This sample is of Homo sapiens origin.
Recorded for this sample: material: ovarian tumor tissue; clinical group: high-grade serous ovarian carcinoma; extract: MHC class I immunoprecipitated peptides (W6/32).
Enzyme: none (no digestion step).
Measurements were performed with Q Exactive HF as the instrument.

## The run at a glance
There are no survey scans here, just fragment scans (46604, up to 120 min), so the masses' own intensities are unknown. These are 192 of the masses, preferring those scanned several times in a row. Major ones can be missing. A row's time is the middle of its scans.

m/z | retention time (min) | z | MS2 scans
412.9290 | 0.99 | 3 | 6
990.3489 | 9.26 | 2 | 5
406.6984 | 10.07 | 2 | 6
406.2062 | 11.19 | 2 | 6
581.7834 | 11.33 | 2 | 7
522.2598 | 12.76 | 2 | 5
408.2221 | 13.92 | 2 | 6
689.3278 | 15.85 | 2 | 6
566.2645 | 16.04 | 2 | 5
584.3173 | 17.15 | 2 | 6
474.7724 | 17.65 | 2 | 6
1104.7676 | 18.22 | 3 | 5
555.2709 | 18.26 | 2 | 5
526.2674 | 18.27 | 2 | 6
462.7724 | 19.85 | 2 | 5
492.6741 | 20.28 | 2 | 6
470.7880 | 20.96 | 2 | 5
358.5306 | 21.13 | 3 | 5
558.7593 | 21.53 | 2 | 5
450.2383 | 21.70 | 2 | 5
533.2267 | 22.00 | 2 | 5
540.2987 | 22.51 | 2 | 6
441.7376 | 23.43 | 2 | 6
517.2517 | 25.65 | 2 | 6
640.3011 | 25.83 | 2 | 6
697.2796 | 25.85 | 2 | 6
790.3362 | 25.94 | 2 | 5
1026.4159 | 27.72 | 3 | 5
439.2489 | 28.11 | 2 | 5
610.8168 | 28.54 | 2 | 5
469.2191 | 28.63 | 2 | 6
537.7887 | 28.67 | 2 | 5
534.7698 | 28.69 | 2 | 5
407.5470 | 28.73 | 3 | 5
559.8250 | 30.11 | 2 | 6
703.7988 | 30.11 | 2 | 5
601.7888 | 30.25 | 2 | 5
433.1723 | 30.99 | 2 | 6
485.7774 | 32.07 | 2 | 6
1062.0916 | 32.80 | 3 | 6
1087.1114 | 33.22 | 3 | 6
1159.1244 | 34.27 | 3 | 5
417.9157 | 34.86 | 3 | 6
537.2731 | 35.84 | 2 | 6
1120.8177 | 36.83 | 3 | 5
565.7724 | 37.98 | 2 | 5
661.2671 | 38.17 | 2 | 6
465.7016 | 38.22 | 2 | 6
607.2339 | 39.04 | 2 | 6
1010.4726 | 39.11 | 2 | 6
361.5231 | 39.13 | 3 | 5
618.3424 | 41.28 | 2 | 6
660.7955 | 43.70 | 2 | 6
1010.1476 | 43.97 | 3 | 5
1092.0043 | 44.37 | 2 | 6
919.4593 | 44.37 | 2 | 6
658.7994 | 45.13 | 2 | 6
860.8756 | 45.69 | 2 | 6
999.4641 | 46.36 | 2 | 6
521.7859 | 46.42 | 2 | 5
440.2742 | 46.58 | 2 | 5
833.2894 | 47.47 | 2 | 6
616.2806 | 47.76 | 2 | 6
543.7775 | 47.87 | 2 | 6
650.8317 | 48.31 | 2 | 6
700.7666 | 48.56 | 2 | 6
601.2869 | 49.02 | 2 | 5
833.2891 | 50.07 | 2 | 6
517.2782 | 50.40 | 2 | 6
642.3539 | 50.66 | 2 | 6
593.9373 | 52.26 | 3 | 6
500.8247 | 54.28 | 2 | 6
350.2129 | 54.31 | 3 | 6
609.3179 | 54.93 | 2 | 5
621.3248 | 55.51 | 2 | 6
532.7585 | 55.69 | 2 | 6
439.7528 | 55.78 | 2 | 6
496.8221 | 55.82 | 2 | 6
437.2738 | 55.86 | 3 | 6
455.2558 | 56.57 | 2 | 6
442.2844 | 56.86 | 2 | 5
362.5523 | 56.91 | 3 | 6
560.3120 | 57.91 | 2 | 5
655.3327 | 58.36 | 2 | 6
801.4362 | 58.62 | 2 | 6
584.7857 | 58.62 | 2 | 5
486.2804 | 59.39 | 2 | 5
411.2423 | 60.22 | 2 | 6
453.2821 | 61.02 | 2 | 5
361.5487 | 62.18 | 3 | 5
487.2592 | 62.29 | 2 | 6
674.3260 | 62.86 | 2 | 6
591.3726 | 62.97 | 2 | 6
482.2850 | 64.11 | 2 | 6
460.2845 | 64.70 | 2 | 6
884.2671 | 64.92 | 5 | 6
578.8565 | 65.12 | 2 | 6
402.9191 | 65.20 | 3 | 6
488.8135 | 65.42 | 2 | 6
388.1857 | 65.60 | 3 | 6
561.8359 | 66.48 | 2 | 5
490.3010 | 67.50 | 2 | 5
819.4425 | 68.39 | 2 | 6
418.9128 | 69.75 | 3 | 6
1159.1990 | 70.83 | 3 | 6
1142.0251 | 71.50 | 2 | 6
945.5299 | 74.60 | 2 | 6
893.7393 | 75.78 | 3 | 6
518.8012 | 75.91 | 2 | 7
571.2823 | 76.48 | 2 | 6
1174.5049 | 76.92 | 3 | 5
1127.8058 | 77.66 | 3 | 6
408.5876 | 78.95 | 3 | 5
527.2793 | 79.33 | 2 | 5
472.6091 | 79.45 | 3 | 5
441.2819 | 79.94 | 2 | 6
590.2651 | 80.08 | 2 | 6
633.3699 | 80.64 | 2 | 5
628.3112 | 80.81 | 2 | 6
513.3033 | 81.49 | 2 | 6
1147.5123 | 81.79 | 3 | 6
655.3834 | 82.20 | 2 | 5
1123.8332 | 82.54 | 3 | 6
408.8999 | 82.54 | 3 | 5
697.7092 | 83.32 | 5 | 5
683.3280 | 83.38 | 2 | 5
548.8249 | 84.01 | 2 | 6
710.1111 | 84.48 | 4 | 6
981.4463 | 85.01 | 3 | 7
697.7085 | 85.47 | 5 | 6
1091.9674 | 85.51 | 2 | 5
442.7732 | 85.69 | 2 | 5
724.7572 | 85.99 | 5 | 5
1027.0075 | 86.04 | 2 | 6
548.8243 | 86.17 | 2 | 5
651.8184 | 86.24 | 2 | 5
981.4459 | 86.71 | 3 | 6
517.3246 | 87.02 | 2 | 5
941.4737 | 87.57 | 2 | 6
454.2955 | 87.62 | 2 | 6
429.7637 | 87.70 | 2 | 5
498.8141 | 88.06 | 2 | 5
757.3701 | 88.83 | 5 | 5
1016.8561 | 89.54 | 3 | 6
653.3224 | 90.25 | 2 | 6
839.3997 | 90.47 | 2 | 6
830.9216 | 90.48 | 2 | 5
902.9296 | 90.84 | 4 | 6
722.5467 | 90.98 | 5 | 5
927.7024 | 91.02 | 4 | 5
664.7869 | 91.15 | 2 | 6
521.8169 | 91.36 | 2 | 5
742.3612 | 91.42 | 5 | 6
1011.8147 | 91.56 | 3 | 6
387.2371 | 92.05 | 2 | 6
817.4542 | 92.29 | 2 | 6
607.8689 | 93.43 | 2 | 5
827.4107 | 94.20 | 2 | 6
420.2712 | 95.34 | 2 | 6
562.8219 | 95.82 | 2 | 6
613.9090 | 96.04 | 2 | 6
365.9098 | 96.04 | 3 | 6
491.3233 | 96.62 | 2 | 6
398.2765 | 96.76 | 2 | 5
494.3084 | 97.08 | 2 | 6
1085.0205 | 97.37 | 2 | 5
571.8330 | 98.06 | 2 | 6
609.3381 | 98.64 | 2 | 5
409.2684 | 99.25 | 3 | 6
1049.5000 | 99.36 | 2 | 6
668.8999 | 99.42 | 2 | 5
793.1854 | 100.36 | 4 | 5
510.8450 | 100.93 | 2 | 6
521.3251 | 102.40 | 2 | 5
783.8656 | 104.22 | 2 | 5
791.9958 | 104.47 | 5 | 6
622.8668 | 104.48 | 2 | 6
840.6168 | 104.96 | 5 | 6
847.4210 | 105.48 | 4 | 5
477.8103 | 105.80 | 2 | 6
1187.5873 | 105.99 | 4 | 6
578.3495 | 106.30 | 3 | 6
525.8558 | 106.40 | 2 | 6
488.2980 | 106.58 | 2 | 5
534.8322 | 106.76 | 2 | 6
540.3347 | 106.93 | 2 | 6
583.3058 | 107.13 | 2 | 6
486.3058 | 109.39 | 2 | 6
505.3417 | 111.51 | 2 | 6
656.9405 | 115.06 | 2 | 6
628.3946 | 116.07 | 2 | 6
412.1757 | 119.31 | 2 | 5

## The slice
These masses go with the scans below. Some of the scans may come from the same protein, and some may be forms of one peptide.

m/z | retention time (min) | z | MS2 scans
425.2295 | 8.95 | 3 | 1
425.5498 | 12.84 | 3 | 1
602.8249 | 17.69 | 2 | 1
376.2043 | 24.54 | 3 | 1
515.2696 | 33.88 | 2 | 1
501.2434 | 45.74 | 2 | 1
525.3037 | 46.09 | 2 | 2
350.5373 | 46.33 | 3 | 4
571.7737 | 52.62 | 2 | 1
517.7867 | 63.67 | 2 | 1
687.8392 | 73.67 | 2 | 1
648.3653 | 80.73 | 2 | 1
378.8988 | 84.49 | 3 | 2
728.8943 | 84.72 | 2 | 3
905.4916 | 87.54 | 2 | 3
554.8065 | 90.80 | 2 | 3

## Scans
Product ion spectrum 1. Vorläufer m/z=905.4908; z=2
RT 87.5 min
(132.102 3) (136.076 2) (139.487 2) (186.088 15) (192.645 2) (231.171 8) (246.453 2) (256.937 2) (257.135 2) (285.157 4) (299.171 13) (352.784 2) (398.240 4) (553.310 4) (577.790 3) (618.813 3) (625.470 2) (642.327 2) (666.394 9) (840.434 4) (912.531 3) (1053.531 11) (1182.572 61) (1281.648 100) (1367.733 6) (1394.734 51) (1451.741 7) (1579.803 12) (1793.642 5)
Likeliest peptide: APREVLTGNDEVIGQVL
Est. probability: 99%
From: V-type proton ATPase subunit S1 (ATP6AP1, Q15904)
Ion assignments:
132.10	y(1)
186.09	internal-GQ
231.17	y(2)
285.16	internal-GQV
299.17	internal-IGQ
398.24	y(4)-H2O
553.31	b(5)
666.39	b(6)
1053.53	b(10)
1182.57	b(11)
1281.65	b(12)
1394.73	b(13)
1451.74	b(14)
1579.80	b(15)

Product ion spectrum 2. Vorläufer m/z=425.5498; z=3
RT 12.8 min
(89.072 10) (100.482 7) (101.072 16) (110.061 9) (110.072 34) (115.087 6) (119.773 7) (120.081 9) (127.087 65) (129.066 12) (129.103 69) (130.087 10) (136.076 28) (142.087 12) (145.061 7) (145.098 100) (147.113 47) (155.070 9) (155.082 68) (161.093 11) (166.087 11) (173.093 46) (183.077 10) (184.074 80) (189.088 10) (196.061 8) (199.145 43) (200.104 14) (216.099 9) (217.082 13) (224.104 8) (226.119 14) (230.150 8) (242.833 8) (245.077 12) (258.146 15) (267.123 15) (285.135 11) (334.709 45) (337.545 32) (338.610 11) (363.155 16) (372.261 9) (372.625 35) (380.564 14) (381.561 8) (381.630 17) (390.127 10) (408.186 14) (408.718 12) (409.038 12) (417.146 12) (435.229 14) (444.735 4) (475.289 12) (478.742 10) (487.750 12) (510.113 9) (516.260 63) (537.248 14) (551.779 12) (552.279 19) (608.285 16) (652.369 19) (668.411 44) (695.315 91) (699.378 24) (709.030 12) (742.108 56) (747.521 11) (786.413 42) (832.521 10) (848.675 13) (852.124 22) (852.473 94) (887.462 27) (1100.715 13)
Likeliest peptide: ATAGSTSSHSLQK
Est. probability: 99%
From: Estrogen receptor (ESR1, P03372)
Ion assignments:
101.07	immonium Q
110.07	immonium H
129.10	y(1)-H2O
130.09	y(1)-NH3
145.10	a(2)
147.11	y(1)
155.08	b(2)-H2O
173.09	b(2)
216.10	internal-AGS
226.12	b(3)-H2O
258.15	y(2)-NH3
363.16	internal-STSS
435.23	y(8)-H2O++
475.29	y(4)
478.74	y(9)-H2O++
487.75	y(9)++
516.26	y(10)++
551.78	y(11)++
699.38	y(6)
786.41	y(7)
887.46	y(8)

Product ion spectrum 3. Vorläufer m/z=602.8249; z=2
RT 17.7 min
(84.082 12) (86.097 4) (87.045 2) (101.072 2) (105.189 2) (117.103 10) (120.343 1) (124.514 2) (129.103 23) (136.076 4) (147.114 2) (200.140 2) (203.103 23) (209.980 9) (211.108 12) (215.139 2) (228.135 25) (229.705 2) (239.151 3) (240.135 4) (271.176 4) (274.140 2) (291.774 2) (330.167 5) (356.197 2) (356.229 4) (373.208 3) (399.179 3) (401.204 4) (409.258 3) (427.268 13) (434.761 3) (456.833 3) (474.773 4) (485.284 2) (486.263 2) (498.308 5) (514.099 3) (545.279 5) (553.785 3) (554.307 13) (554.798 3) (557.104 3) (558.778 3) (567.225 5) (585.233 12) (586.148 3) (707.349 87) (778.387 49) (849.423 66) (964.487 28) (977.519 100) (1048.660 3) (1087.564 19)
Likeliest peptide: VQKAAPGSQRY
Est. probability: 90%
From: Dolichyl-diphosphooligosaccharide--protein glycosyltransferase 48 kDa subunit (DDOST, P39656)
Ion assignments:
84.08	immonium K-NH3
101.07	immonium Q
136.08	immonium Y
200.14	a(2)
211.11	b(2)-NH3
228.14	b(2)
240.14	internal-AAP
271.18	internal-KAA
356.23	b(3)
409.26	b(4)-H2O
427.27	b(4)
498.31	b(5)
707.35	y(6)
778.39	y(7)
849.42	y(8)
977.52	y(9)
1087.56	y(10)-H2O

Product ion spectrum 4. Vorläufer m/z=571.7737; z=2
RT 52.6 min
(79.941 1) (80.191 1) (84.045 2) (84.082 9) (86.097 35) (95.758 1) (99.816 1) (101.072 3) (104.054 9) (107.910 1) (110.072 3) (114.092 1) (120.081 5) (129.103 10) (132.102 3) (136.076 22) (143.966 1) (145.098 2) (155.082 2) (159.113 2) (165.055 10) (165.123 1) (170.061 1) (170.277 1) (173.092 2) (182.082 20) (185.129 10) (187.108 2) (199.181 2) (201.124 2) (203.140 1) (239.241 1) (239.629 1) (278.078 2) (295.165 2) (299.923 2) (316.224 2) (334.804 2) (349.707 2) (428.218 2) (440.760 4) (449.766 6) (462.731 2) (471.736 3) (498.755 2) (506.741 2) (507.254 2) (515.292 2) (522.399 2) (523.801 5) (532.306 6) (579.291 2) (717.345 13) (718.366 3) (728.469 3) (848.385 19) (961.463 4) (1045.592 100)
Likeliest peptide: KQTETEMLY
Est. probability: 90%
From: Protein regulator of cytokinesis 1 (PRC1, O43663)
Ion assignments:
84.05	immonium E-H2O
84.08	immonium K-NH3
86.10	immonium L/I
101.07	immonium Q
104.05	immonium M
136.08	immonium Y
182.08	y(1)
295.17	y(2)
717.35	b(6)
848.39	b(7)
961.46	b(8)

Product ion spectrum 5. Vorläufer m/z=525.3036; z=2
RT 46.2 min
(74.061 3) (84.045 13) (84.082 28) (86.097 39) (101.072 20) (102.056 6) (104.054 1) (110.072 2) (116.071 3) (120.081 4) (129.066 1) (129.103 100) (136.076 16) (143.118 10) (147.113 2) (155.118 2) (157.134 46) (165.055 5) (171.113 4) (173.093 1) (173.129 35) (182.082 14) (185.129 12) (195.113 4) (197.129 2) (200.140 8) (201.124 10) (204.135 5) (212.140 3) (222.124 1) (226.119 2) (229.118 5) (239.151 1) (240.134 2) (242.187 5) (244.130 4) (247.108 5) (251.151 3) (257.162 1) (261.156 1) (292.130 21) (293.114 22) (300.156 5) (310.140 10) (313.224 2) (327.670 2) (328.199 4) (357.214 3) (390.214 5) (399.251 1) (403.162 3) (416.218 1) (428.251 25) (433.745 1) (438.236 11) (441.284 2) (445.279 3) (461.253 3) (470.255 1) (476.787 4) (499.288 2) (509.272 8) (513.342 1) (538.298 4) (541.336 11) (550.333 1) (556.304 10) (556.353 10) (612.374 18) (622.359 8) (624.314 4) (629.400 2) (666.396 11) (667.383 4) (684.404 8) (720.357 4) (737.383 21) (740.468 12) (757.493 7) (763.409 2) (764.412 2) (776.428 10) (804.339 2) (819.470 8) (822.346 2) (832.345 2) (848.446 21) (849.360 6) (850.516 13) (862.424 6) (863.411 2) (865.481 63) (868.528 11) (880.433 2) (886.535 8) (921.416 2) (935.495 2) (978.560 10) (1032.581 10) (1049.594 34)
Likeliest peptide: ALKDLAKQY
Est. probability: 99%
From: NEDD8 ultimate buster 1 (NUB1, Q9Y5A7)
Ion assignments:
84.05	immonium Q-NH3
84.08	immonium K-NH3
86.10	immonium L/I
101.07	immonium Q
136.08	immonium Y
157.13	a(2)
182.08	y(1)
185.13	b(2)
200.14	internal-AK
201.12	internal-DL-CO
229.12	internal-DL
242.19	internal-LK
244.13	internal-KD
257.16	internal-KQ
292.13	y(2)-H2O
293.11	y(2)-NH3
300.16	internal-DLA
310.14	y(2)
313.22	b(3)
328.20	internal-AKQ
357.21	internal-LKD
428.25	b(4)
438.24	y(3)
441.28	internal-LAKQ
509.27	y(4)
513.34	a(5)
541.34	b(5)
612.37	b(6)
622.36	y(5)
720.36	y(6)-NH3
737.38	y(6)
740.47	b(7)
848.45	y(7)-NH3
850.52	b(8)-H2O
865.48	y(7)
868.53	b(8)
978.56	y(8)

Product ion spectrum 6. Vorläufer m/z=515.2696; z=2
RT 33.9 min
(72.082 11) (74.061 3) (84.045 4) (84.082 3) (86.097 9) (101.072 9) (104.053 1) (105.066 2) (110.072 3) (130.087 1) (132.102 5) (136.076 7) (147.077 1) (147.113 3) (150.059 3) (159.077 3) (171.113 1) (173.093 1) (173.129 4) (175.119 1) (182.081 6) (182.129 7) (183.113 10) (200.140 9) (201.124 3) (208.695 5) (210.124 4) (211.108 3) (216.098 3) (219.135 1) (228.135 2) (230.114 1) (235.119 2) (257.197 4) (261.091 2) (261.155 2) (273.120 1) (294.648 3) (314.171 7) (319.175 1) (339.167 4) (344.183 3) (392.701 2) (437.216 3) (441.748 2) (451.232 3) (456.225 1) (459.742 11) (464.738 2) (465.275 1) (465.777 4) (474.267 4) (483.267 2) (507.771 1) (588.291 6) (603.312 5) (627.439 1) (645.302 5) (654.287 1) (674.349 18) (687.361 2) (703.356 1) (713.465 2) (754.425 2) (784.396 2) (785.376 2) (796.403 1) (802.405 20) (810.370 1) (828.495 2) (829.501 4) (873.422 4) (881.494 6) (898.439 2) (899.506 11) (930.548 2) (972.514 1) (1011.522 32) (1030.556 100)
Likeliest peptide: QVQAERDAL
Est. probability: 99%
From: Serine/threonine-protein kinase greatwall (MASTL, Q96GX5)
Ion assignments:
72.08	immonium V
84.05	immonium E-H2O
86.10	immonium L/I
101.07	a(1)
132.10	y(1)
200.14	a(2)
210.12	b(2)-H2O
211.11	b(2)-NH3
228.14	b(2)
339.17	b(3)-NH3
392.70	y(7)-H2O++
474.27	y(4)
603.31	y(5)
674.35	y(6)
784.40	y(7)-H2O
785.38	y(7)-NH3
802.41	y(7)
810.37	b(7)-NH3
898.44	b(8)

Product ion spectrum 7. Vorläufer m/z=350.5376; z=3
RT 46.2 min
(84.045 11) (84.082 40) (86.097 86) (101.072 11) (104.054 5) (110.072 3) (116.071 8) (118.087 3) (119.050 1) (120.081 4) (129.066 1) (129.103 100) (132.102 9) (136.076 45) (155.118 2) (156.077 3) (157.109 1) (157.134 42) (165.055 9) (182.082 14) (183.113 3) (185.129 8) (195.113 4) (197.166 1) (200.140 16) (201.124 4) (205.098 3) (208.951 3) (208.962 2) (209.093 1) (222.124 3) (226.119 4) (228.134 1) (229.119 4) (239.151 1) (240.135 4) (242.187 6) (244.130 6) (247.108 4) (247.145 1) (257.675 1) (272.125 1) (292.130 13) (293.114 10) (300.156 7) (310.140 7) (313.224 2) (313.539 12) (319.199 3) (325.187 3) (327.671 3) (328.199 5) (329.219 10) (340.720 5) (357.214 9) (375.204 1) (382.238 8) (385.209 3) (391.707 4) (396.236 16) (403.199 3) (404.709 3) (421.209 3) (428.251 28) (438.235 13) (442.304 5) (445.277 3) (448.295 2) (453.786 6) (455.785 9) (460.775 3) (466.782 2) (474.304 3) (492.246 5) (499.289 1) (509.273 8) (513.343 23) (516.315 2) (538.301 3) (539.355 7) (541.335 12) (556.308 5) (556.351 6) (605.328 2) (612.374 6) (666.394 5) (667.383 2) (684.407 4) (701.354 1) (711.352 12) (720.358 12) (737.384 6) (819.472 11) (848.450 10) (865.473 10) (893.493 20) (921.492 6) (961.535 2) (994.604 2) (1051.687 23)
Same neutral mass as scan 5, at another charge and at about the same time. Recurring here: scan 5's b(5), b(6), y(1), y(2), y(3), y(4), y(6) and y(7).
Likeliest peptide: ALKDLAKQY
Est. probability: 99%
From: NEDD8 ultimate buster 1 (NUB1, Q9Y5A7)
Ion assignments:
84.05	immonium Q-NH3
84.08	immonium K-NH3
86.10	immonium L/I
101.07	immonium Q
136.08	immonium Y
157.13	a(2)
182.08	y(1)
185.13	b(2)
292.13	y(2)-H2O
293.11	y(2)-NH3
300.16	internal-DLA
310.14	y(2)
313.22	b(3)
328.20	internal-AKQ
357.21	internal-LKD
421.21	y(3)-NH3
428.25	b(4)
438.24	y(3)
492.25	y(4)-NH3
509.27	y(4)
513.34	a(5)
541.34	b(5)
605.33	y(5)-NH3
612.37	b(6)
720.36	y(6)-NH3
737.38	y(6)
848.45	y(7)-NH3
865.47	y(7)
961.54	y(8)-NH3

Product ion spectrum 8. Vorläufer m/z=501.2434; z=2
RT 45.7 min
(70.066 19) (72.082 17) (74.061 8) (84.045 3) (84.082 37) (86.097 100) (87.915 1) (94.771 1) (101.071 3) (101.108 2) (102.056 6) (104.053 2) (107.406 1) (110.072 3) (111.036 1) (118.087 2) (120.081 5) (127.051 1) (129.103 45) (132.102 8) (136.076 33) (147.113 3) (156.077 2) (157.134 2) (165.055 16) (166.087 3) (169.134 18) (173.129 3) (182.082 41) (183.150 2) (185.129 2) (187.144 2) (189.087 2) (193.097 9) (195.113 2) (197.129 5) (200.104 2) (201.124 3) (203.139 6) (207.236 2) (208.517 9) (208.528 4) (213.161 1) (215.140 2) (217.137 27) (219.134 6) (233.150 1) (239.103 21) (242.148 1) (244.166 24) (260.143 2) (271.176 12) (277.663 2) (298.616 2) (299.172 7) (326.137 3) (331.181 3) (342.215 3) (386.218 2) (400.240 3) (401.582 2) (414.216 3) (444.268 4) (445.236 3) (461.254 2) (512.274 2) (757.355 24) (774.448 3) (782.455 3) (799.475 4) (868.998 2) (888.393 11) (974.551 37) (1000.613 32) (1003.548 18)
Likeliest peptide: IMKAMTSGY
Est. probability: 99%
From: Terminal nucleotidyltransferase 4A (TENT4A, Q5XG87)
Ion assignments:
74.06	immonium T
84.08	immonium K-NH3
86.10	immonium L/I
101.11	immonium K
104.05	immonium M
136.08	immonium Y
182.08	y(1)
217.14	a(2)
239.10	y(2)
326.14	y(3)
331.18	internal-MKA
444.27	b(4)
757.36	y(7)
888.39	y(8)

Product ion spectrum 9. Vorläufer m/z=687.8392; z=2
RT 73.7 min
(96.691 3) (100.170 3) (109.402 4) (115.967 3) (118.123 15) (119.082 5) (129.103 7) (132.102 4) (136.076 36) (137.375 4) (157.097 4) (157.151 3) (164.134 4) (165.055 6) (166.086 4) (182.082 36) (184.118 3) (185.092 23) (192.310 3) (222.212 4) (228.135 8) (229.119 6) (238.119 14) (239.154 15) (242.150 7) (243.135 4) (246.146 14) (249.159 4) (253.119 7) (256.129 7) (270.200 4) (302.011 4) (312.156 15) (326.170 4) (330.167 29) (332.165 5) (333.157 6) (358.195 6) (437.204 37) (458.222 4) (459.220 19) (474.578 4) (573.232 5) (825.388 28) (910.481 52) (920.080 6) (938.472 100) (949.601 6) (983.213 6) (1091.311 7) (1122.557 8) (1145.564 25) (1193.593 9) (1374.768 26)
Likeliest peptide: TQYERFIPSAY
Est. probability: 98%
From: Dolichyl-diphosphooligosaccharide--protein glycosyltransferase 48 kDa subunit (DDOST, P39656)
Ion assignments:
136.08	immonium Y
157.10	internal-PS-CO
182.08	y(1)
185.09	internal-PS
238.12	internal-PSA-H2O
253.12	y(2)
256.13	internal-PSA
437.20	y(4)
825.39	b(6)
910.48	a(7)
938.47	b(7)
1122.56	b(9)
1145.56	y(9)
1193.59	b(10)

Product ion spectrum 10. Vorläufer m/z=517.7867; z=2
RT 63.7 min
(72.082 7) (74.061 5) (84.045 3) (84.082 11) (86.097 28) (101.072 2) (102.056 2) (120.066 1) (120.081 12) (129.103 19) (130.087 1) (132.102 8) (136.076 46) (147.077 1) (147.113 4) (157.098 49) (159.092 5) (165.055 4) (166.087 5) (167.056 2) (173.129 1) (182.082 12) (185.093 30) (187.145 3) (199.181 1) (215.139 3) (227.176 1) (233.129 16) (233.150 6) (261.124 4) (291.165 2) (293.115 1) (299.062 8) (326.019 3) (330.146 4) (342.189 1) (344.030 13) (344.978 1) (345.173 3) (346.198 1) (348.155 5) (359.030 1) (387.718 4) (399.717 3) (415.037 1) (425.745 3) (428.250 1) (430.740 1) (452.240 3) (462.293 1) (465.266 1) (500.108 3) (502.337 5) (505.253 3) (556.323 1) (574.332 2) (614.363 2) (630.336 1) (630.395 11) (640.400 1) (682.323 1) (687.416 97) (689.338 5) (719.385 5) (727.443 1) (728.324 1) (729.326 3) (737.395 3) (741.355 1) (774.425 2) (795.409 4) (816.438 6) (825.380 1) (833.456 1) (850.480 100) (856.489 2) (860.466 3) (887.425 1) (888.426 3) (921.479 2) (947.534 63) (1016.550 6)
Likeliest peptide: SPYGQRLTL
Est. probability: 99%
From: Terminal nucleotidyltransferase 4A (TENT4A, Q5XG87)
Ion assignments:
74.06	immonium T
84.05	immonium Q-NH3
86.10	immonium L/I
101.07	immonium Q
132.10	y(1)
136.08	immonium Y
157.10	a(2)
185.09	b(2)
215.14	y(2)-H2O
233.13	internal-PY-CO
233.15	y(2)
261.12	internal-PY
330.15	b(3)-H2O
342.19	internal-GQR
345.17	b(6)++
348.16	b(3)
425.75	y(7)++
452.24	b(8)++
465.27	y(8)-H2O++
502.34	y(4)
505.25	internal-YGQR
630.40	y(5)
687.42	y(6)
689.34	b(6)
833.46	y(7)-NH3
850.48	y(7)
947.53	y(8)

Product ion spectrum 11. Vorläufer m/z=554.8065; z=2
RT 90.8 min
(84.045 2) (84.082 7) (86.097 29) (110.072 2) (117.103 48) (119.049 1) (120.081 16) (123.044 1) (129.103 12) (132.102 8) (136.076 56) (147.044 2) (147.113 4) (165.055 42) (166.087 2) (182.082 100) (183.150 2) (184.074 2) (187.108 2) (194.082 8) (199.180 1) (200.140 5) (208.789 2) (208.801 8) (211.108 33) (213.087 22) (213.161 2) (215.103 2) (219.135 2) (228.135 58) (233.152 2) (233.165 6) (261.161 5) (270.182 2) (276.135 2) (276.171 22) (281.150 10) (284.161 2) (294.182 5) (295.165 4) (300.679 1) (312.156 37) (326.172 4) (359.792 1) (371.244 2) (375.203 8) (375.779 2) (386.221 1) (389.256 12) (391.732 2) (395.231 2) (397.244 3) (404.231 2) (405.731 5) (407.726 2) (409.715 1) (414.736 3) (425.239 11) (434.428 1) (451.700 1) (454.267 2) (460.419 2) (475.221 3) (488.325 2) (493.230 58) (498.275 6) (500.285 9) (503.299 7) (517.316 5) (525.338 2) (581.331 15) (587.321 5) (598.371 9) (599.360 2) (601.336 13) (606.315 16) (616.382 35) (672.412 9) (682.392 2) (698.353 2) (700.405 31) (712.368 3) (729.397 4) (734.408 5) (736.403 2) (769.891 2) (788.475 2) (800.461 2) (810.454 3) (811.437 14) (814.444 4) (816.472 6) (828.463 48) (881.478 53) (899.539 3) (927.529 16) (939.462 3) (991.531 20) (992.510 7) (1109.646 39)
Likeliest peptide: VQFKLPDVY
Est. probability: 99%
From: Dolichyl-diphosphooligosaccharide--protein glycosyltransferase 48 kDa subunit (DDOST, P39656)
Ion assignments:
84.05	immonium Q-NH3
84.08	immonium K-NH3
86.10	immonium L/I
120.08	immonium F
136.08	immonium Y
182.08	y(1)
187.11	internal-DV-CO
200.14	a(2)
211.11	b(2)-NH3
213.09	internal-PD
215.10	internal-DV
228.14	b(2)
276.14	internal-QF
276.17	internal-FK
281.15	y(2)
312.16	internal-PDV
326.17	internal-LPD
375.20	b(3)
389.26	internal-FKL
404.23	internal-QFK
405.73	b(7)-H2O++
414.74	b(7)++
425.24	internal-LPDV
454.27	internal-KLPD
475.22	y(4)-H2O
493.23	y(4)
503.30	b(4)
517.32	internal-QFKL
598.37	b(5)-H2O
599.36	b(5)-NH3
606.32	y(5)
616.38	b(5)
734.41	y(6)
810.45	b(7)-H2O
811.44	b(7)-NH3
828.46	b(7)
881.48	y(7)
899.54	a(8)
927.53	b(8)
991.53	y(8)-H2O
992.51	y(8)-NH3

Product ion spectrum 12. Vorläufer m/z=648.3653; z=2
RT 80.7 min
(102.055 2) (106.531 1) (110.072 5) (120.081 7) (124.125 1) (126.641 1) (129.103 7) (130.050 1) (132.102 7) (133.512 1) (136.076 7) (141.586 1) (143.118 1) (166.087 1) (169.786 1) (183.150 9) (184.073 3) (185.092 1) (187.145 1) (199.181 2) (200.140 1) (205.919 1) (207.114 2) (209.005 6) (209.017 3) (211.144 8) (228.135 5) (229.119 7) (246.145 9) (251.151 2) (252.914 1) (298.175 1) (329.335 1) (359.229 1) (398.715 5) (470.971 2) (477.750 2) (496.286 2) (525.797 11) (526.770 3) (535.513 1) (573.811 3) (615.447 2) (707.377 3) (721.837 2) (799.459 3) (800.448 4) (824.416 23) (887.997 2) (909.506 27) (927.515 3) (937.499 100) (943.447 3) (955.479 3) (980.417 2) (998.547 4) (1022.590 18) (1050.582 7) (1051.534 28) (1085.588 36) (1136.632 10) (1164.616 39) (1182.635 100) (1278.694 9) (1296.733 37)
Likeliest peptide: LPSAQRFHINL
Est. probability: 99%
From: Galectin-9 (LGALS9, O00182) (or a close relative)
Ion assignments:
110.07	immonium H
120.08	immonium F
132.10	y(1)
183.15	a(2)
185.09	internal-PS
211.14	b(2)
228.14	y(2)-H2O
229.12	y(2)-NH3
246.15	y(2)
251.15	internal-HI
298.18	b(3)
359.23	y(3)
496.29	y(4)
525.80	b(9)++
573.81	b(10)-H2O++
799.46	y(6)
800.45	b(7)
909.51	a(8)
927.52	y(7)
937.50	b(8)
998.55	y(8)
1022.59	a(9)
1050.58	b(9)
1085.59	y(9)
1136.63	a(10)
1164.62	b(10)
1182.64	y(10)

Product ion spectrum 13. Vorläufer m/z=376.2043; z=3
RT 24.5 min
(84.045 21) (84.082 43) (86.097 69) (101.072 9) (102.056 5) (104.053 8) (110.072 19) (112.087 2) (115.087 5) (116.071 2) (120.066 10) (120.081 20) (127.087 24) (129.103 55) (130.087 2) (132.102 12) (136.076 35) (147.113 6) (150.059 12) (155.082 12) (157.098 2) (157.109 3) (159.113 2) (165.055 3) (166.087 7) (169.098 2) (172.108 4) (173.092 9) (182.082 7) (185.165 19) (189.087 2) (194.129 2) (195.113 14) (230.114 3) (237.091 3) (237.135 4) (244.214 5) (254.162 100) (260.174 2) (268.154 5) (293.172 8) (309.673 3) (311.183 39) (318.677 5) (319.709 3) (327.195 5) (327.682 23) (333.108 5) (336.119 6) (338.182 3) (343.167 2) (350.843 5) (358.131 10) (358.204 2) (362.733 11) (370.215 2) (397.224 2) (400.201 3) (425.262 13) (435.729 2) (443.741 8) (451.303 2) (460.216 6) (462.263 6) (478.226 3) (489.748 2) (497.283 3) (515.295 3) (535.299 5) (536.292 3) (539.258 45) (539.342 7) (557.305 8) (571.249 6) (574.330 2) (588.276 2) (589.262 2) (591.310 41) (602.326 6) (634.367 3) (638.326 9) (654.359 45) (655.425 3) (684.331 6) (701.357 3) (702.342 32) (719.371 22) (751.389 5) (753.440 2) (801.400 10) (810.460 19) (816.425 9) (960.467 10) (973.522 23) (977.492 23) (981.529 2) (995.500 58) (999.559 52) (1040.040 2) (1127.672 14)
Likeliest peptide: RPGPQTRSDL
Est. probability: 99%
From: Protein arginine N-methyltransferase 5 (PRMT5, O14744)
Ion assignments:
84.05	immonium Q-NH3
86.10	immonium L/I
101.07	immonium Q
112.09	immonium R-NH3
132.10	y(1)
237.14	b(2)-NH3
254.16	b(2)
293.17	b(3)-H2O
311.18	b(3)
397.22	b(7)++
400.20	y(7)-NH3++
460.22	internal-TRSD
489.75	b(9)-NH3++
536.29	b(5)
591.31	y(5)
701.36	y(6)-H2O
702.34	y(6)-NH3
719.37	y(6)
816.43	y(7)
977.49	b(9)-H2O
995.50	b(9)

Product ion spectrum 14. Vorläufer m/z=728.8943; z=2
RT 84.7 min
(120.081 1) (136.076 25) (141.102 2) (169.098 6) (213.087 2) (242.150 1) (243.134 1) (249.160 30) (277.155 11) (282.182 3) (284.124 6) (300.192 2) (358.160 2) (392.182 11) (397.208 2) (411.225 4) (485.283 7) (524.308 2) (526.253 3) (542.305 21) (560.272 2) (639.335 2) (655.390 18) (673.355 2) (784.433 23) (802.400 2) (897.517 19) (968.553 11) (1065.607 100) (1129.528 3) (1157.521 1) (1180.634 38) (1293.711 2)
Likeliest peptide: YLDPALELGPRNV
Est. probability: 99%
From: V-type proton ATPase subunit S1 (ATP6AP1, Q15904)
Ion assignments:
136.08	immonium Y
141.10	internal-PA-CO
169.10	internal-PA
213.09	internal-DP
243.13	internal-LE
249.16	a(2)
277.16	b(2)
282.18	internal-PAL
284.12	internal-DPA
392.18	b(3)
397.21	internal-LDPA
411.23	internal-PALE
485.28	y(4)
524.31	internal-PALEL
542.31	y(5)
560.27	b(5)
655.39	y(6)
673.36	b(6)
784.43	y(7)
802.40	b(7)
897.52	y(8)
968.55	y(9)
1065.61	y(10)
1180.63	y(11)
1293.71	y(12)

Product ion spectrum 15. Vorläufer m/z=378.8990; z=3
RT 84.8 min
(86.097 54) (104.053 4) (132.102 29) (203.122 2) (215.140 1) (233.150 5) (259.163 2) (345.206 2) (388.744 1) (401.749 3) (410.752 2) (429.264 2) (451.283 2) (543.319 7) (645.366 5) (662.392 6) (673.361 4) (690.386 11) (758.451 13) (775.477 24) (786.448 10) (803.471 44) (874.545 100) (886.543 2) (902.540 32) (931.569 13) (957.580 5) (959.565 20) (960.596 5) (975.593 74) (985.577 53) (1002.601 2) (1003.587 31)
Likeliest peptide: MVRRFLVTL
Est. probability: 99%
From: Tumor suppressor ARF (CDKN2A, Q8N726)
Ion assignments:
86.10	immonium L/I
104.05	immonium M
132.10	y(1)
203.12	a(2)
215.14	y(2)-H2O
233.15	y(2)
543.32	b(4)
662.39	a(5)
673.36	b(5)-NH3
690.39	b(5)
775.48	a(6)
786.45	b(6)-NH3
803.47	b(6)
874.55	a(7)
902.54	b(7)
975.59	a(8)
985.58	b(8)-H2O
1003.59	b(8)

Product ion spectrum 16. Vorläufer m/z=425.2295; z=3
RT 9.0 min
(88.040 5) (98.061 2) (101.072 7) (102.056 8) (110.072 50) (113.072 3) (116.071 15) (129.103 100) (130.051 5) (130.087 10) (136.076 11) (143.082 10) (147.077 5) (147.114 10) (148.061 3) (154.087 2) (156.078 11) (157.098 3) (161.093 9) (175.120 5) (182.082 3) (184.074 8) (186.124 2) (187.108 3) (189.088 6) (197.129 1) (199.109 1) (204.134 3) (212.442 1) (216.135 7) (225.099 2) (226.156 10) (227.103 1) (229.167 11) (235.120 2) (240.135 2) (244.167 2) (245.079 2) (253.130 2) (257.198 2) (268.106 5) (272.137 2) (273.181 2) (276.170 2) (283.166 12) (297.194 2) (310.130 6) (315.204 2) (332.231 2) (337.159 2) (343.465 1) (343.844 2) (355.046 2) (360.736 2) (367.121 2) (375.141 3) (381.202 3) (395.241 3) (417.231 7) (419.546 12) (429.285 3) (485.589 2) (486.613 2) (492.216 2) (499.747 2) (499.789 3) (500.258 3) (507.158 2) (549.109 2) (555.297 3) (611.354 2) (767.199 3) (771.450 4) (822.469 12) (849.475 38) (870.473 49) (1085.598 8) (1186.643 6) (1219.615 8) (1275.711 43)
Likeliest peptide: STSKPQESPKGK
Est. probability: 99%
From: DNA repair protein XRCC1 (XRCC1, P18887)
Ion assignments:
101.07	immonium Q
102.06	immonium E
129.10	y(1)-H2O
130.09	y(1)-NH3
147.11	y(1)
161.09	a(2)
186.12	y(2)-H2O
187.11	y(2)-NH3
189.09	b(2)
204.13	y(2)
315.20	y(3)-NH3
332.23	y(3)
429.29	y(4)
499.79	y(9)++
870.47	y(8)
1085.60	y(10)
1186.64	y(11)

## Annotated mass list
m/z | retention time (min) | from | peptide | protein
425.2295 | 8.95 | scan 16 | STSKPQESPKGK | XRCC1
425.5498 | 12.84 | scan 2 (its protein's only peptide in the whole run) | ATAGSTSSHSLQK | ESR1 (rests on one peptide)
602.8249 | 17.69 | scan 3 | VQKAAPGSQRY | DDOST
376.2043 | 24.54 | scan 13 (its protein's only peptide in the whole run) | RPGPQTRSDL | PRMT5 (rests on one peptide)
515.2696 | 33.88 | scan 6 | QVQAERDAL | MASTL
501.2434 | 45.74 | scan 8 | IMKAMTSGY | TENT4A
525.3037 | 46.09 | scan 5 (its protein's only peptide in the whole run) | ALKDLAKQY | NUB1 (rests on one peptide)
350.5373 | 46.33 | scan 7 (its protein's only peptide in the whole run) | ALKDLAKQY | NUB1 (rests on one peptide)
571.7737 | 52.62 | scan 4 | KQTETEMLY | PRC1
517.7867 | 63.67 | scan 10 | SPYGQRLTL | TENT4A
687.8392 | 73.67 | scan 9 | TQYERFIPSAY | DDOST
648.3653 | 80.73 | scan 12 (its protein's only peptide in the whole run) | LPSAQRFHINL | LGALS9 (or a close relative) (rests on one peptide)
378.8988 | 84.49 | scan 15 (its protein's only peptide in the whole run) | MVRRFLVTL | CDKN2A (rests on one peptide)
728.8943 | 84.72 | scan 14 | YLDPALELGPRNV | ATP6AP1
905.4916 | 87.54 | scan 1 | APREVLTGNDEVIGQVL | ATP6AP1
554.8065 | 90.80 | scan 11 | VQFKLPDVY | DDOST

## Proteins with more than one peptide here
- Scans 1 and 14: 2 peptides of V-type proton ATPase subunit S1 (ATP6AP1, Q15904). These scans cover residues 77-89 and 191-207 of its 470 residues.
- Scans 3, 9 and 11: 3 peptides of Dolichyl-diphosphooligosaccharide--protein glycosyltransferase 48 kDa subunit (DDOST, P39656). These scans cover residues 273-283, 377-385 and 416-426 of its 456 residues.
- Scans 8 and 10: 2 peptides of Terminal nucleotidyltransferase 4A (TENT4A, Q5XG87). These scans cover residues 465-473 and 587-595 of its 792 residues.